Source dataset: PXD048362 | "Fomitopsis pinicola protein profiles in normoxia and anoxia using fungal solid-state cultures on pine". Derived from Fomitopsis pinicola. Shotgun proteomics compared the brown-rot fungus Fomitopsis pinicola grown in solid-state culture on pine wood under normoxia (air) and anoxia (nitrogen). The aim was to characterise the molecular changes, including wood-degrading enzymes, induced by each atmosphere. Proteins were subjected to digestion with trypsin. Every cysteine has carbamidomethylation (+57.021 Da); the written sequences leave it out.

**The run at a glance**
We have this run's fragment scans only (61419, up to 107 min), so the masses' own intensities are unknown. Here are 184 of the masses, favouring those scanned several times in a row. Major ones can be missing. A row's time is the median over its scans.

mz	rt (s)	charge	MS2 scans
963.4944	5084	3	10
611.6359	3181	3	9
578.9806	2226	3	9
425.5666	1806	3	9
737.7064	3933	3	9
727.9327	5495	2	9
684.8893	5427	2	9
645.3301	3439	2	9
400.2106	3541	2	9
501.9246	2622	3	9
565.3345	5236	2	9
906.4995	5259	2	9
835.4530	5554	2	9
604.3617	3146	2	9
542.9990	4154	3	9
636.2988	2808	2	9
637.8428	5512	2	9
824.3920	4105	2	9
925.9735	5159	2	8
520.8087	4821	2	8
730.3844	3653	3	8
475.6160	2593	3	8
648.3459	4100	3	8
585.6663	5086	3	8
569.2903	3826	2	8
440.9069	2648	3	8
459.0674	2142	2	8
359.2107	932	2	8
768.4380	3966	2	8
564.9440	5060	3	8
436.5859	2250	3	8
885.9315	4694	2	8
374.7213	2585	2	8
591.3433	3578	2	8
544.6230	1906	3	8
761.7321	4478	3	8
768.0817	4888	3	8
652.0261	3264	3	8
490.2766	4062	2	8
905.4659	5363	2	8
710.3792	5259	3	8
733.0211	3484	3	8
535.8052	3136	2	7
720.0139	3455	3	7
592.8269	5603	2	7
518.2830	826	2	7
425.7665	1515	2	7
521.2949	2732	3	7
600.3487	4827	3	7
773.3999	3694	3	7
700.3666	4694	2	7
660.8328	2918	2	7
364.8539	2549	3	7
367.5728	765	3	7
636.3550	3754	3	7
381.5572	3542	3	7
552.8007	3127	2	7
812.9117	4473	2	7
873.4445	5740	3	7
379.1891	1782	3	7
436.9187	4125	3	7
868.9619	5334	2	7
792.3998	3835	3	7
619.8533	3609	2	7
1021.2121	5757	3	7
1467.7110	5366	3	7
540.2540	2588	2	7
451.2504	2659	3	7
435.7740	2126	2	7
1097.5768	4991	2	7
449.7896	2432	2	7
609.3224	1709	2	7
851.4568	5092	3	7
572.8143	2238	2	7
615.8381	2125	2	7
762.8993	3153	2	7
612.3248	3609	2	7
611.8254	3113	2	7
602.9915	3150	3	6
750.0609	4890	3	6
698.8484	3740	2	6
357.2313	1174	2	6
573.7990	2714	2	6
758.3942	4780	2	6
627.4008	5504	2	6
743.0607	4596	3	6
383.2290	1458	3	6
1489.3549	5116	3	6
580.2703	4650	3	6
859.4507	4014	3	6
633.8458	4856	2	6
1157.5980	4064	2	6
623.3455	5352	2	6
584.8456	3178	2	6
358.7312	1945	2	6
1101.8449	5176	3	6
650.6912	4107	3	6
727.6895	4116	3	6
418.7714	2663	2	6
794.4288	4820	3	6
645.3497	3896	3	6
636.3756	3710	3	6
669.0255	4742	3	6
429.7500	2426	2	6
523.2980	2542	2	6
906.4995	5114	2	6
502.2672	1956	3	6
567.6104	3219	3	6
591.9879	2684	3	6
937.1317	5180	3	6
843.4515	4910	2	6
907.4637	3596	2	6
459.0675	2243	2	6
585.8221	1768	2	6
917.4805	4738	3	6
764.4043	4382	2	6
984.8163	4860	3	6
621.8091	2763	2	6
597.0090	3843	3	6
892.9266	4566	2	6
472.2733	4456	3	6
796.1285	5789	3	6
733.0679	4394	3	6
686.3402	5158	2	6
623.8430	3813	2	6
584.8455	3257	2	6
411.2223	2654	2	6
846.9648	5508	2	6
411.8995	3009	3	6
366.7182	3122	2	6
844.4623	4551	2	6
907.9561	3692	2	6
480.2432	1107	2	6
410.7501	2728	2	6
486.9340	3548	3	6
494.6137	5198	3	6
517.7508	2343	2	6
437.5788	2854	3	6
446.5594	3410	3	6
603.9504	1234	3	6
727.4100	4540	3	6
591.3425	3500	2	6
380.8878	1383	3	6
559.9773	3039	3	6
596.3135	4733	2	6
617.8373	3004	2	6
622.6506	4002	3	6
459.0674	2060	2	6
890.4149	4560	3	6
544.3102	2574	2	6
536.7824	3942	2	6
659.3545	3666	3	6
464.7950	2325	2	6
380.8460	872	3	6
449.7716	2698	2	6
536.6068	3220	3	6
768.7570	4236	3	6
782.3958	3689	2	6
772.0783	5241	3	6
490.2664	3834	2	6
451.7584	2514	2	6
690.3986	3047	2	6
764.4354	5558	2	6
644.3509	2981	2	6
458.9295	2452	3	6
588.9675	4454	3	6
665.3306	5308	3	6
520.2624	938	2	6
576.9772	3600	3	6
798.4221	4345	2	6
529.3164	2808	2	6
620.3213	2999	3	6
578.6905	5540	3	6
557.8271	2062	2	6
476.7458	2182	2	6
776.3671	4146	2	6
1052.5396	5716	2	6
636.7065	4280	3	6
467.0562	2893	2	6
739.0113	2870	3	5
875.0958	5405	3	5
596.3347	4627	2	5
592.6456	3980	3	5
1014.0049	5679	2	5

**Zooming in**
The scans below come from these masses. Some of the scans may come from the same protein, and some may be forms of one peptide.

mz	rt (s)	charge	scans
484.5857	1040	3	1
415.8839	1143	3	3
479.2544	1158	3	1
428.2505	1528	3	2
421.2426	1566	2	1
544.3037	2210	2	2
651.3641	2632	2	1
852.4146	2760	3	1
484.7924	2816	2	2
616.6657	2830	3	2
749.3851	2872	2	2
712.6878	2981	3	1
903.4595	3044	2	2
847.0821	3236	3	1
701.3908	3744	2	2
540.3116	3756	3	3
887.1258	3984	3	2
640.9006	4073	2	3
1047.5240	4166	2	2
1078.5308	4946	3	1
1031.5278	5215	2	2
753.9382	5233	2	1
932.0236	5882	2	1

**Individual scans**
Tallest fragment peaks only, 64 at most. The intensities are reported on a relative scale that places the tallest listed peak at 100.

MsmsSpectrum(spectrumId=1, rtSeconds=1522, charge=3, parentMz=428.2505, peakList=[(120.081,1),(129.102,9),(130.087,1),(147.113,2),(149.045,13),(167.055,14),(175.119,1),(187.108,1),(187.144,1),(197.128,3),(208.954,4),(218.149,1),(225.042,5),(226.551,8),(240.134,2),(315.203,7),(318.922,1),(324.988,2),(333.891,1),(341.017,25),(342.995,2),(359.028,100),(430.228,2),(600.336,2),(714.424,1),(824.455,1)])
Putative IDs:
  IAEKQLGIDPAK (confidence 0.90)
From: acetyl-CoA C-acetyltransferase (FOMPIDRAFT_1025840, S8DPX5, Fomitopsis schrenkii)
Ions assigned: 147.113 (y1); 218.149 (y2); 315.203 (y3); 430.228 (y4); 600.336 (y6); 129.102 (y1-H2O); 130.087 (y1-NH3); 824.455 (y8-NH3)

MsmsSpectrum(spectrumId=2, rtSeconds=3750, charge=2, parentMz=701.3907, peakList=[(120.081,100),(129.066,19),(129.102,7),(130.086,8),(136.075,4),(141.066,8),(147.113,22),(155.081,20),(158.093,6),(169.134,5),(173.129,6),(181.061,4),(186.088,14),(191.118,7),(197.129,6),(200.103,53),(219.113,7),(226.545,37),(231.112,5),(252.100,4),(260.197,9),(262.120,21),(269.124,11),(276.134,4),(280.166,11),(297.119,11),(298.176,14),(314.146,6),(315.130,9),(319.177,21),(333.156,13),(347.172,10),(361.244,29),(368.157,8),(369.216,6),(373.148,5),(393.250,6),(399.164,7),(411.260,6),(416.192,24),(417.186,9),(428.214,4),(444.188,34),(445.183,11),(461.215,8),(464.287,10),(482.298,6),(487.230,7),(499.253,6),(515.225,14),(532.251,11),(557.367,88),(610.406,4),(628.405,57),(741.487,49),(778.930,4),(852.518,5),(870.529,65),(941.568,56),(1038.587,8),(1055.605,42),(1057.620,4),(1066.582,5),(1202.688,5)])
Putative IDs:
  AGAFNAEIAPVTIK (confidence 0.99)
From: acetyl-CoA C-acetyltransferase (FOMPIDRAFT_1025840, S8DPX5, Fomitopsis schrenkii)
Ions assigned: 147.113 (y1); 260.197 (y2); 361.244 (y3); 557.367 (y5); 628.405 (y6); 741.487 (y7); 870.529 (y8); 941.568 (y9); 1055.605 (y10); 1202.688 (y11); 129.066 (b2); 200.103 (b3); 347.172 (b4); 461.215 (b5); 532.251 (b6); 129.102 (y1-H2O); 130.086 (y1-NH3); 852.518 (y8-H2O); 1038.587 (y10-NH3); 444.188 (b5-NH3); 515.225 (b6-NH3); 319.177 (a4); 158.093 (int NA-CO); 169.134 (int PV-CO); 186.088 (int NA); 191.118 (int AF-CO); 197.129 (int PV); 219.113 (int AF); 262.120 (int FN); 276.134 (int GAF); 280.166 (int PVT-H2O); 297.119 (int NAE-H2O); 298.176 (int PVT); 315.130 (int NAE); 333.156 (int AFN); 369.216 (int APVT); 411.260 (int PVTI); 428.214 (int NAEI); 120.081 (F immonium)

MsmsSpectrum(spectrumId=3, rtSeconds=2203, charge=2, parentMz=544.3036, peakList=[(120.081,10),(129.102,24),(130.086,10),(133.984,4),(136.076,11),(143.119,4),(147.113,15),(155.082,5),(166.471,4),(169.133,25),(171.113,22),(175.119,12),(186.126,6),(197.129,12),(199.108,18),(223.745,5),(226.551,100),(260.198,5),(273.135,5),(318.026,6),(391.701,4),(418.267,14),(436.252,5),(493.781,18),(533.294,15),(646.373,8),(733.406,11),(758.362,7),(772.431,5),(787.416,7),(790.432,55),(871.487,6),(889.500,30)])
Putative IDs:
  TPVGSLN(+0.98)GTLK (confidence 0.99)
From: acetyl-CoA C-acetyltransferase (FOMPIDRAFT_1025840, S8DPX5, Fomitopsis schrenkii)
Ions assigned: 147.113 (y1); 260.198 (y2); 418.267 (y4); 533.294 (y5); 646.373 (y6); 733.406 (y7); 790.432 (y8); 889.500 (y9); 493.781 (y10^2); 199.108 (b2); 129.102 (y1-H2O); 130.086 (y1-NH3); 871.487 (y9-H2O); 436.252 (y9-H2O^2); 171.113 (a2); 169.133 (int PV-CO); 197.129 (int PV)

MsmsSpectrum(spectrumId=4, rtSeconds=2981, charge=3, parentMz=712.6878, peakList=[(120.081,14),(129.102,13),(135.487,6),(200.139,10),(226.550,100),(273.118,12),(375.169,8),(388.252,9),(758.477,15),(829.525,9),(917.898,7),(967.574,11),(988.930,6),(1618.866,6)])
Putative IDs:
  SGQYGAAGVCNGGGAASAIVIQK (confidence 0.60)
From: acetyl-CoA C-acetyltransferase (FOMPIDRAFT_1025840, S8DPX5, Fomitopsis schrenkii), if the peptide is right
Ions assigned: 388.252 (y3); 758.477 (y7); 829.525 (y8); 273.118 (b3); 129.102 (y1-H2O)

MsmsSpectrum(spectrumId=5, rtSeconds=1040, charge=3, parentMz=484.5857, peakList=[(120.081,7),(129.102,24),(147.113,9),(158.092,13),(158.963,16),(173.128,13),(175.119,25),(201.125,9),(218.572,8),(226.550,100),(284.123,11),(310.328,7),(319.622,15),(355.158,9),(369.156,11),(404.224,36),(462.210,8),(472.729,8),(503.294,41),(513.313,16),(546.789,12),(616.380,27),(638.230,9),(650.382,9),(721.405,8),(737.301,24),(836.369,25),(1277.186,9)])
Putative IDs:
  M(+15.99)SHHEVVIVAASR (confidence 0.95)
From: acetyl-CoA C-acetyltransferase (FOMPIDRAFT_1025840, S8DPX5, Fomitopsis schrenkii)
Ions assigned: 175.119 (y1); 404.224 (y4); 503.294 (y5); 616.380 (y6); 638.230 (b5); 319.622 (b5^2); 737.301 (b6); 369.156 (b6^2); 836.369 (b7); 158.092 (y1-NH3)

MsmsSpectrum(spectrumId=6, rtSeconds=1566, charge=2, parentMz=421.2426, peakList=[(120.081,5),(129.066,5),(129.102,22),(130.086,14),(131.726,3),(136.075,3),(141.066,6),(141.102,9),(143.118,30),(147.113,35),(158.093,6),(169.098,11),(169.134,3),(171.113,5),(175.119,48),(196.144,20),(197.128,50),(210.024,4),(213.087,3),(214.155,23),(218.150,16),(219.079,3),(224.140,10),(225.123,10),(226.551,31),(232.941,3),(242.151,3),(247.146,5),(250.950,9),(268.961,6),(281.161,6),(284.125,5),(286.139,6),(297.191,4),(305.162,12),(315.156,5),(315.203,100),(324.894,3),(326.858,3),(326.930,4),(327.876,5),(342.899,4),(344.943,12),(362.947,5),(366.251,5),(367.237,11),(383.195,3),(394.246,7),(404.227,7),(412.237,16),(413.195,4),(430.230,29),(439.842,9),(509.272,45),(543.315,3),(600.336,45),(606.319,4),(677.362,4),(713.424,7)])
Compared with scan 1, the neutral mass is about 441.26 Da lighter. Shared peaks include that scan's y1, y2, y3, y4 and y6.
Putative IDs:
  QLGIDPAK (confidence 0.99)
From: acetyl-CoA C-acetyltransferase (FOMPIDRAFT_1025840, S8DPX5, Fomitopsis schrenkii)
Ions assigned: 147.113 (y1); 218.150 (y2); 315.203 (y3); 430.230 (y4); 543.315 (y5); 600.336 (y6); 713.424 (y7); 242.151 (b2); 129.102 (y1-H2O); 130.086 (y1-NH3); 297.191 (y3-H2O); 224.140 (b2-H2O); 225.123 (b2-NH3); 281.161 (b3-H2O); 394.246 (b4-H2O); 509.272 (b5-H2O); 677.362 (b7-H2O); 214.155 (a2); 412.237 (precursor-H2O^2); 141.102 (int PA-CO); 143.118 (int LG-CO); 169.098 (int PA); 171.113 (int LG); 213.087 (int DP); 284.125 (int DPA); 286.139 (int GID); 383.195 (int GIDP)

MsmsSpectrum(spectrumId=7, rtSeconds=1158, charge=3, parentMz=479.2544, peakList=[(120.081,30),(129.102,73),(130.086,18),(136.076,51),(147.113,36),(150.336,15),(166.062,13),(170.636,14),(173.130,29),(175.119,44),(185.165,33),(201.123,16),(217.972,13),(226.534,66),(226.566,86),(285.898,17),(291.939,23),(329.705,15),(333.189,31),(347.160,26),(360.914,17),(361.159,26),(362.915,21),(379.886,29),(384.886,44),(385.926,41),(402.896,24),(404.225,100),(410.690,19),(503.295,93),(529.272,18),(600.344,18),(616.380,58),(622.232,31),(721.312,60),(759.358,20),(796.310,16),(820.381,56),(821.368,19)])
Relative to scan 5, the neutral mass is about 15.99 Da lighter. Shared peaks include that scan's y1, y4, y5 and y6. Moved by the same mass, divided by the ion's charge: that scan's b6 to 721.312, b6^2 to 361.159, b7 to 820.381.
Putative IDs:
  MSHHEVVIVAASR (confidence 0.99)
From: acetyl-CoA C-acetyltransferase (FOMPIDRAFT_1025840, S8DPX5, Fomitopsis schrenkii)
Ions assigned: 175.119 (y1); 333.189 (y3); 404.225 (y4); 503.295 (y5); 616.380 (y6); 721.312 (b6); 361.159 (b6^2); 820.381 (b7); 410.690 (b7^2); 600.344 (y11-H2O^2)

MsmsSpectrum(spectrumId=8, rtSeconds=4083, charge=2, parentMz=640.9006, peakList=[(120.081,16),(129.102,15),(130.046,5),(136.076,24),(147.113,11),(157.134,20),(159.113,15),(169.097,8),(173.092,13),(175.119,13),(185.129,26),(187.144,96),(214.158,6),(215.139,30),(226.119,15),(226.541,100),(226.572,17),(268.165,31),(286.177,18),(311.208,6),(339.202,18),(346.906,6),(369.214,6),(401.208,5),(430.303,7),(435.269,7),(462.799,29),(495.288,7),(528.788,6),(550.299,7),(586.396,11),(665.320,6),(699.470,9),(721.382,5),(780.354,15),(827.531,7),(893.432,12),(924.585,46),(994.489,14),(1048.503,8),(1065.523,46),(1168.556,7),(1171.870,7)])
Putative IDs:
  ALTAPQLGVVALK (confidence 0.99)
From: acetyl-CoA C-acetyltransferase (FOMPIDRAFT_1025840, S8DPX5, Fomitopsis schrenkii)
Ions assigned: 147.113 (y1); 430.303 (y4); 586.396 (y6); 699.470 (y7); 827.531 (y8); 924.585 (y9); 462.799 (y9^2); 185.129 (b2); 286.177 (b3); 129.102 (y1-H2O); 268.165 (b3-H2O); 339.202 (b4-H2O); 157.134 (a2)

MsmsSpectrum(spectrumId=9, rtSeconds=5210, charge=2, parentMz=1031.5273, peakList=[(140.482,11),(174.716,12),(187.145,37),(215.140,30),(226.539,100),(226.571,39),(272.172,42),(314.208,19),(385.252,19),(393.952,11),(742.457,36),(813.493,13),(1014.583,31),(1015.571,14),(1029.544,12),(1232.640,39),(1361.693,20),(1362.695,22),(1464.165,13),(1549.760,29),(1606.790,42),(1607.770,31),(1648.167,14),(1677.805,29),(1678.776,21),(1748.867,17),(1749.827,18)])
Putative IDs:
  TIVAAGGMESMSNAPFLLPR (confidence 0.99)
From: acetyl-CoA C-acetyltransferase (FOMPIDRAFT_1025840, S8DPX5, Fomitopsis schrenkii)
Ions assigned: 272.172 (y2); 385.252 (y3); 742.457 (y6); 813.493 (y7); 1014.583 (y9); 1232.640 (y11); 1361.693 (y12); 1549.760 (y14); 1606.790 (y15); 1748.867 (y17); 215.140 (b2); 314.208 (b3); 1677.805 (b17); 187.145 (a2); 1362.695 (y12 iso1)

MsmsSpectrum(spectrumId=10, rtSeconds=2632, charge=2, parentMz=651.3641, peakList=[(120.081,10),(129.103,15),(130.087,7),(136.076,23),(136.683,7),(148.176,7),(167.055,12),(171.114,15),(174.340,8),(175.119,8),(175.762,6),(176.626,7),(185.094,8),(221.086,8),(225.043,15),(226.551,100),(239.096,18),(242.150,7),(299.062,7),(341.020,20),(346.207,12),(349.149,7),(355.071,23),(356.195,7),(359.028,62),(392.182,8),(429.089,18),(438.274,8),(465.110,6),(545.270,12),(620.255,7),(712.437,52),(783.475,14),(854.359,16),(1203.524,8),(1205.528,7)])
Putative IDs:
  LGANYAPGLVAQK (confidence 0.99)
From: Branched-chain-amino-acid aminotransferase (DAEQUDRAFT_719981, A0A165UEN5, Daedalea quercina)
Ions assigned: 346.207 (y3); 712.437 (y7); 783.475 (y8); 171.114 (b2); 242.150 (b3); 356.195 (b4); 129.103 (y1-H2O); 130.087 (y1-NH3); 349.149 (int ANY); 438.274 (int PGLVA); 136.076 (Y immonium)

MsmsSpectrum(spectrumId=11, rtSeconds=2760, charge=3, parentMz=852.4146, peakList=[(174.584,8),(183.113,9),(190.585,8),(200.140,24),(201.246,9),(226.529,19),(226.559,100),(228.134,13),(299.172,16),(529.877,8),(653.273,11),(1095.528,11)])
Putative IDs:
  QVALGAGM(+15.99)SSGSDAVTINKVCASGMK (confidence 0.50)
  QVALGAGMSSGSDAVTINKVCASGM(+15.99)K (confidence 0.10)
From: acetyl-CoA C-acetyltransferase (FOMPIDRAFT_1025840, S8DPX5, Fomitopsis schrenkii), if the peptide is right
Ions assigned, assuming the first: 653.273 (y6); 228.134 (b2); 299.172 (b3); 200.140 (a2)

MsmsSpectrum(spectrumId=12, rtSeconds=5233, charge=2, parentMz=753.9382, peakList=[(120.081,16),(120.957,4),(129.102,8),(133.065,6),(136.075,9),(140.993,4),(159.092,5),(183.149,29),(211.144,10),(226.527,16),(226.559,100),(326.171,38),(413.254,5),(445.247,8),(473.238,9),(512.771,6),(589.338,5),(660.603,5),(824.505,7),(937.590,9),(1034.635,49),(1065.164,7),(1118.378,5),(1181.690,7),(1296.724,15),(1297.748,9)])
Putative IDs:
  PIDFPIAPTVALPR (confidence 0.65)
  PIDFPIAPTVAIPR (confidence 0.25)
From: acetyl-CoA C-acetyltransferase (FOMPIDRAFT_1025840, S8DPX5, Fomitopsis schrenkii)
Ions assigned, assuming the first: 824.505 (y8); 937.590 (y9); 1034.635 (y10); 1181.690 (y11); 1296.724 (y12); 211.144 (b2); 326.171 (b3); 473.238 (b4); 183.149 (a2); 445.247 (a4); 120.081 (F immonium)

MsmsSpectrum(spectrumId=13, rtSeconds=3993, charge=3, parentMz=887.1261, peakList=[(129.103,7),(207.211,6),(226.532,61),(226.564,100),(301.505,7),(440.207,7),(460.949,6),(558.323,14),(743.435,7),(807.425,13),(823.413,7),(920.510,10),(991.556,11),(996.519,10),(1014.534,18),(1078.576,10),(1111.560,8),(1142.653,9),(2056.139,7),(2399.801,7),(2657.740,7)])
Putative IDs:
  KGGTITPANSSPLNDGASALILM(+15.99)SAEK (confidence 0.90)
From: acetyl-CoA C-acetyltransferase (FOMPIDRAFT_1025840, S8DPX5, Fomitopsis schrenkii)
Ions assigned: 807.425 (y7); 920.510 (y8); 991.556 (y9); 1078.576 (y10); 823.413 (y16^2); 558.323 (b6); 1014.534 (b11); 1111.560 (b12); 129.103 (y1-H2O); 996.519 (b11-H2O)

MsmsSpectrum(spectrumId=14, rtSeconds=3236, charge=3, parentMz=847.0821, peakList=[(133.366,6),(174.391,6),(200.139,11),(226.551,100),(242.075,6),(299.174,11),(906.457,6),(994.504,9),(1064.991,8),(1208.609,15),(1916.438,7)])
Putative IDs:
  QVALGAGMSSGSDAVTINKVCASGMK (confidence 0.60)
From: acetyl-CoA C-acetyltransferase (FOMPIDRAFT_1025840, S8DPX5, Fomitopsis schrenkii), if the peptide is right
Ions assigned: 1208.609 (y11); 299.174 (b3); 200.139 (a2)

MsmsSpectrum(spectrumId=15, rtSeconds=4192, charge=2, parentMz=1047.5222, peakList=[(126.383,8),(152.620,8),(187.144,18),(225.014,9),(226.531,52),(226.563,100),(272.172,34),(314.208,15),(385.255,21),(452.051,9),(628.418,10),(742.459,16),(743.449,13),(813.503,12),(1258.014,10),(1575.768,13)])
Compared with scan 9, this peptide measures about 31.99 Da heavier. Recurring here: that scan's b3, y2, y3, y6 and y7.
Putative IDs:
  TIVAAGGM(+15.99)ESM(+15.99)SNAPFLLPR (confidence 0.90)
From: acetyl-CoA C-acetyltransferase (FOMPIDRAFT_1025840, S8DPX5, Fomitopsis schrenkii)
Ions assigned: 272.172 (y2); 385.255 (y3); 742.459 (y6); 813.503 (y7); 314.208 (b3); 187.144 (a2)

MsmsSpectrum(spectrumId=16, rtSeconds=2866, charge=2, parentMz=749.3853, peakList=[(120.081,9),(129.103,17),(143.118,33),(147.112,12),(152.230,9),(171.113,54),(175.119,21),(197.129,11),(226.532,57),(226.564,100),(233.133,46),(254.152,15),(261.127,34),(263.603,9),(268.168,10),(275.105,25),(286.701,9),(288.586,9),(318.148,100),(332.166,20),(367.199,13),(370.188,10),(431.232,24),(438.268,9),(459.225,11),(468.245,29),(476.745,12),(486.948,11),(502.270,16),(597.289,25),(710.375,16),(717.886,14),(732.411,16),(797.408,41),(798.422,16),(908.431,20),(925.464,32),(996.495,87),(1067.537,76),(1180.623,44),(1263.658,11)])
Putative IDs:
  AVM(+15.99)LAAQSIETGYK (confidence 0.99)
From: acetyl-CoA C-acetyltransferase (FOMPIDRAFT_1025840, S8DPX5, Fomitopsis schrenkii)
Ions assigned: 147.112 (y1); 367.199 (y3); 468.245 (y4); 597.289 (y5); 710.375 (y6); 797.408 (y7); 925.464 (y8); 996.495 (y9); 1067.537 (y10); 1180.623 (y11); 171.113 (b2); 318.148 (b3); 431.232 (b4); 502.270 (b5); 129.103 (y1-H2O); 908.431 (y8-NH3); 1263.658 (y12-CH4SO); 254.152 (b3-CH4SO); 438.268 (b5-CH4SO); 143.118 (a2); 233.133 (int M(+15.99)L-CO); 261.127 (int M(+15.99)L); 332.166 (int M(+15.99)LA)

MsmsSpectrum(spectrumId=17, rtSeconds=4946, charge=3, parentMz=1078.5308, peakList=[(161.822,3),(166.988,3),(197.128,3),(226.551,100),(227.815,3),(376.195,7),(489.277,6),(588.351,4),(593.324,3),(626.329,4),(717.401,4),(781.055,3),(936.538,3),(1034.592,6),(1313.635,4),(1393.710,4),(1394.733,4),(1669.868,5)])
Putative IDs:
  LLDHFPLVVFQTGSGTQSNM(+15.99)NVNEVISNR as its M+1 isotope (confidence 0.25)
  GYVQNLWLYGPEHYVTEVGTMNAFAVFK (confidence 0.15)
From: fumarate hydratase (DAEQUDRAFT_719946, A0A165UDT2, Daedalea quercina), if the peptide is right
Ions assigned, assuming the first: 376.195 (y3); 489.277 (y4); 588.351 (y5); 717.401 (y6); 626.329 (b5); 1034.592 (b9)

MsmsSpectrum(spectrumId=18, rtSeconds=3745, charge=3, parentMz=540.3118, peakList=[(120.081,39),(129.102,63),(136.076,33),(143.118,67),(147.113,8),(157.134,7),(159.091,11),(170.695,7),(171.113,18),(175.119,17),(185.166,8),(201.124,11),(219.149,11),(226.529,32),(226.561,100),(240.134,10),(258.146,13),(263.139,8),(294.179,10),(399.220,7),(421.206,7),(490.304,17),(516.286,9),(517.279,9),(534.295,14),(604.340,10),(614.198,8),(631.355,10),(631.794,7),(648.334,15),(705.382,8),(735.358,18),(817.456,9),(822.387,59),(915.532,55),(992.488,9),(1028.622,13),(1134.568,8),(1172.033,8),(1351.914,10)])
Putative IDs:
  AVYEKIPTLNPVFK (confidence 0.99)
From: acetyl-CoA C-acetyltransferase (FOMPIDRAFT_1025840, S8DPX5, Fomitopsis schrenkii)
Ions assigned: 147.113 (y1); 294.179 (y2); 490.304 (y4); 604.340 (y5); 915.532 (y8); 1028.622 (y9); 171.113 (b2); 129.102 (y1-H2O); 143.118 (a2); 421.206 (int YEK); 534.295 (int YEKI); 120.081 (F immonium); 136.076 (Y immonium)

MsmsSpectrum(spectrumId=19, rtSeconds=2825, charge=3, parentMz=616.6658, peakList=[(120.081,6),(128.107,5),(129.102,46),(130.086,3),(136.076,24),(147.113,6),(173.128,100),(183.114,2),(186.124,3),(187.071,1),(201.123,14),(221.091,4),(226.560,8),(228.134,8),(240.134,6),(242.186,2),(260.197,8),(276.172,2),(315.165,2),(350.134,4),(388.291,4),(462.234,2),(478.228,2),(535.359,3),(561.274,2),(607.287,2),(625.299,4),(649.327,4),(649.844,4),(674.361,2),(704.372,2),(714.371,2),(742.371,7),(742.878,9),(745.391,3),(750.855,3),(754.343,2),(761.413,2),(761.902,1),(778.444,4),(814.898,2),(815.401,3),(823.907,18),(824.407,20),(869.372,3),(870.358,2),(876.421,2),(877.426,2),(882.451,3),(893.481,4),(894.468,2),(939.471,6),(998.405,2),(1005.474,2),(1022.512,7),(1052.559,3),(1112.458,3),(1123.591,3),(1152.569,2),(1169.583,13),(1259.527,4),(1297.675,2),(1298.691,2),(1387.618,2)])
Putative IDs:
  INVNGGAVALGHAIGNSGAR (confidence 0.90)
From: acetyl-CoA C-acetyltransferase (FOMPIDRAFT_1025840, S8DPX5, Fomitopsis schrenkii)
Ions assigned: 561.274 (y6); 674.361 (y7); 745.391 (y8); 882.451 (y9); 939.471 (y10); 1052.559 (y11); 1123.591 (y12); 704.372 (y16^2); 228.134 (b2)
Probably mixed in: SIYGEKFEDENFKLK, charge 3, m/z 616.31; its peaks: 147.113 (y1); 201.123 (b2); 260.197 (y2); 388.291 (y3); 535.359 (y4); 778.444 (y6); 1022.512 (y8); 1169.583 (y9); 1297.675 (y10)

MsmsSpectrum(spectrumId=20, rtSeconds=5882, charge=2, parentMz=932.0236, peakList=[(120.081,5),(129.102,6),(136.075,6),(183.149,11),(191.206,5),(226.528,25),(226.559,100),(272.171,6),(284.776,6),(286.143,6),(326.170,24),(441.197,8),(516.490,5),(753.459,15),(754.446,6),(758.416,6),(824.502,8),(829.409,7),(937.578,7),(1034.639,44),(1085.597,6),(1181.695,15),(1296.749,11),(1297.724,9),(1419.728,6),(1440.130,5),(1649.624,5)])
Putative IDs:
  AGLDPIDFPIAPTVALPR (confidence 0.65)
  AGLDPIDFPIAPTVAIPR (confidence 0.25)
From: acetyl-CoA C-acetyltransferase (FOMPIDRAFT_1025840, S8DPX5, Fomitopsis schrenkii)
Ions assigned, assuming the first: 272.171 (y2); 753.459 (y7); 824.502 (y8); 937.578 (y9); 1034.639 (y10); 1181.695 (y11); 1296.749 (y12); 829.409 (b8); 326.170 (int LDP); 441.197 (int DPID); 120.081 (F immonium)

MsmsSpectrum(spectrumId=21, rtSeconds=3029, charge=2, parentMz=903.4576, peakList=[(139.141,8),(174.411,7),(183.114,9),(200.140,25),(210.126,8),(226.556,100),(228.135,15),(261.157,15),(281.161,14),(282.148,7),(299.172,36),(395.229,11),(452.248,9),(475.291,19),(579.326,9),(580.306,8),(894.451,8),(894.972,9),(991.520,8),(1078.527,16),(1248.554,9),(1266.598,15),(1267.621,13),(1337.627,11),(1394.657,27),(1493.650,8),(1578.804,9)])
Putative IDs:
  QVALGAGMSSGSDAVTINK (confidence 0.99)
From: acetyl-CoA C-acetyltransferase (FOMPIDRAFT_1025840, S8DPX5, Fomitopsis schrenkii)
Ions assigned: 261.157 (y2); 475.291 (y4); 991.520 (y10); 1078.527 (y11); 1266.598 (y13); 1337.627 (y14); 1394.657 (y15); 1578.804 (y17); 228.135 (b2); 299.172 (b3); 210.126 (b2-H2O); 281.161 (b3-H2O); 282.148 (b3-NH3); 395.229 (b4-NH3); 452.248 (b5-NH3); 579.326 (b7-H2O); 580.306 (b7-NH3); 200.140 (a2); 894.451 (precursor-H2O^2)

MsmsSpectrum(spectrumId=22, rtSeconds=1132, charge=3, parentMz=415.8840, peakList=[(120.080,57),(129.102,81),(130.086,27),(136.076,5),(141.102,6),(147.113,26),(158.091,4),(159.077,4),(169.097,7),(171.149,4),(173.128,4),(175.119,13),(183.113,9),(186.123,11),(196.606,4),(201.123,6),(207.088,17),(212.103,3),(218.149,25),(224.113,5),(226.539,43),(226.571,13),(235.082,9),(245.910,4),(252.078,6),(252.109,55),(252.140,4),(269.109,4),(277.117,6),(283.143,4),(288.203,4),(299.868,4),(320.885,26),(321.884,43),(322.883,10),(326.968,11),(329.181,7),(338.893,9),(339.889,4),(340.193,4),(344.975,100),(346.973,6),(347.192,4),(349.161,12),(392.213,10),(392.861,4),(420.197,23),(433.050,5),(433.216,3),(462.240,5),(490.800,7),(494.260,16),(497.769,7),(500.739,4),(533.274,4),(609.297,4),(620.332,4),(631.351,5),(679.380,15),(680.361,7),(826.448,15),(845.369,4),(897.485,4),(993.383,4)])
Putative IDs:
  HNPAFGKFEAK (confidence 0.99)
From: acetyl-CoA C-acetyltransferase (FOMPIDRAFT_1025840, S8DPX5, Fomitopsis schrenkii)
Ions assigned: 147.113 (y1); 218.149 (y2); 347.192 (y3); 494.260 (y4); 679.380 (y6); 340.193 (y6^2); 826.448 (y7); 897.485 (y8); 497.769 (y9^2); 252.109 (b2); 349.161 (b3); 420.197 (b4); 129.102 (y1-H2O); 130.086 (y1-NH3); 201.123 (y2-NH3); 329.181 (y3-H2O); 235.082 (b2-NH3); 224.113 (a2); 120.080 (F immonium)

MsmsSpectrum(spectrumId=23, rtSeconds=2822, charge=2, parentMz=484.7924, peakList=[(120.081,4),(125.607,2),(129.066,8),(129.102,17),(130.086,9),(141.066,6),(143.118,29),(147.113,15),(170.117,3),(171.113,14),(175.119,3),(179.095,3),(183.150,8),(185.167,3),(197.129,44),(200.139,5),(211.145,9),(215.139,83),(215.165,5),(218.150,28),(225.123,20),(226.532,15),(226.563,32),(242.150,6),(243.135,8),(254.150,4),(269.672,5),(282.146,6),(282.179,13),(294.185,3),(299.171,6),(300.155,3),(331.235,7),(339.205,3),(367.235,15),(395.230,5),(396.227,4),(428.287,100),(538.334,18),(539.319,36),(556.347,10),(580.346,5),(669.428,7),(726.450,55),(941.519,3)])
Putative IDs:
  ELGLQPLAK (confidence 0.99)
From: acetyl-CoA C-acetyltransferase (FOMPIDRAFT_1025840, S8DPX5, Fomitopsis schrenkii)
Ions assigned: 147.113 (y1); 218.150 (y2); 331.235 (y3); 428.287 (y4); 556.347 (y5); 669.428 (y6); 726.450 (y7); 243.135 (b2); 300.155 (b3); 129.102 (y1-H2O); 130.086 (y1-NH3); 200.139 (y2-H2O); 539.319 (y5-NH3); 225.123 (b2-H2O); 282.146 (b3-H2O); 395.230 (b4-H2O); 215.139 (a2); 143.118 (int LG-CO); 171.113 (int LG); 183.150 (int PL-CO); 211.145 (int PL); 242.150 (int LQ); 282.179 (int PLA); 299.171 (int GLQ); 339.205 (int LQP); 396.227 (int GLQP)

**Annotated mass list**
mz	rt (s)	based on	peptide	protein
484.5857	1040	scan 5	M(+15.99)SHHEVVIVAASR	acetyl-CoA C-acetyltransferase (S8DPX5)
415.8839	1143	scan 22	HNPAFGKFEAK	acetyl-CoA C-acetyltransferase (S8DPX5)
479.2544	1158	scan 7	MSHHEVVIVAASR	acetyl-CoA C-acetyltransferase (S8DPX5)
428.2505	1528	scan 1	IAEKQLGIDPAK	acetyl-CoA C-acetyltransferase (S8DPX5)
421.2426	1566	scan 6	QLGIDPAK	acetyl-CoA C-acetyltransferase (S8DPX5)
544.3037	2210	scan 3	TPVGSLN(+0.98)GTLK	acetyl-CoA C-acetyltransferase (S8DPX5)
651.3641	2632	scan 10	LGANYAPGLVAQK	Branched-chain-amino-acid aminotransferase (A0A165UEN5)
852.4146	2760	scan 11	QVALGAGM(+15.99)SSGSDAVTINKVCASGMK (only a guess)	acetyl-CoA C-acetyltransferase (S8DPX5), if the peptide is right
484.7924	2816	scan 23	ELGLQPLAK	acetyl-CoA C-acetyltransferase (S8DPX5)
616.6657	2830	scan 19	INVNGGAVALGHAIGNSGAR	acetyl-CoA C-acetyltransferase (S8DPX5)
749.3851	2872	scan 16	AVM(+15.99)LAAQSIETGYK	acetyl-CoA C-acetyltransferase (S8DPX5)
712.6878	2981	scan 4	SGQYGAAGVCNGGGAASAIVIQK (uncertain)	acetyl-CoA C-acetyltransferase (S8DPX5), if the peptide is right
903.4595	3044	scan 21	QVALGAGMSSGSDAVTINK	acetyl-CoA C-acetyltransferase (S8DPX5)
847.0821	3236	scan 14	QVALGAGMSSGSDAVTINKVCASGMK (uncertain)	acetyl-CoA C-acetyltransferase (S8DPX5), if the peptide is right
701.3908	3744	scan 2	AGAFNAEIAPVTIK	acetyl-CoA C-acetyltransferase (S8DPX5)
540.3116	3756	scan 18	AVYEKIPTLNPVFK	acetyl-CoA C-acetyltransferase (S8DPX5)
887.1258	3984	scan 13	KGGTITPANSSPLNDGASALILM(+15.99)SAEK	acetyl-CoA C-acetyltransferase (S8DPX5)
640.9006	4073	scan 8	ALTAPQLGVVALK	acetyl-CoA C-acetyltransferase (S8DPX5)
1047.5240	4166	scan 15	TIVAAGGM(+15.99)ESM(+15.99)SNAPFLLPR	acetyl-CoA C-acetyltransferase (S8DPX5)
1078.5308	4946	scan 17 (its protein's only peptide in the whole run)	LLDHFPLVVFQTGSGTQSNM(+15.99)NVNEVISNR as its M+1 isotope (only a guess)	fumarate hydratase (A0A165UDT2), if the peptide is right (rests on one peptide)
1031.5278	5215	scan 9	TIVAAGGMESMSNAPFLLPR	acetyl-CoA C-acetyltransferase (S8DPX5)
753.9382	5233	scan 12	PIDFPIAPTVALPR (I or L uncertain)	acetyl-CoA C-acetyltransferase (S8DPX5)
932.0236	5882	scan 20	AGLDPIDFPIAPTVALPR (I or L uncertain)	acetyl-CoA C-acetyltransferase (S8DPX5)

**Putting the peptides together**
- Scans 1, 2, 3, 5, 6, 7, 8, 9, 12, 13, 15, 16, 18, 19, 20, 21, 22 and 23: 16 peptides of acetyl-CoA C-acetyltransferase (FOMPIDRAFT_1025840, S8DPX5, Fomitopsis schrenkii). These scans cover residues 27-63, 96-114, 122-166, 218-231, 248-288, 291-299, 306-323 and 350-381 of its 415 residues. Scans 4, 11 and 14 may belong here too.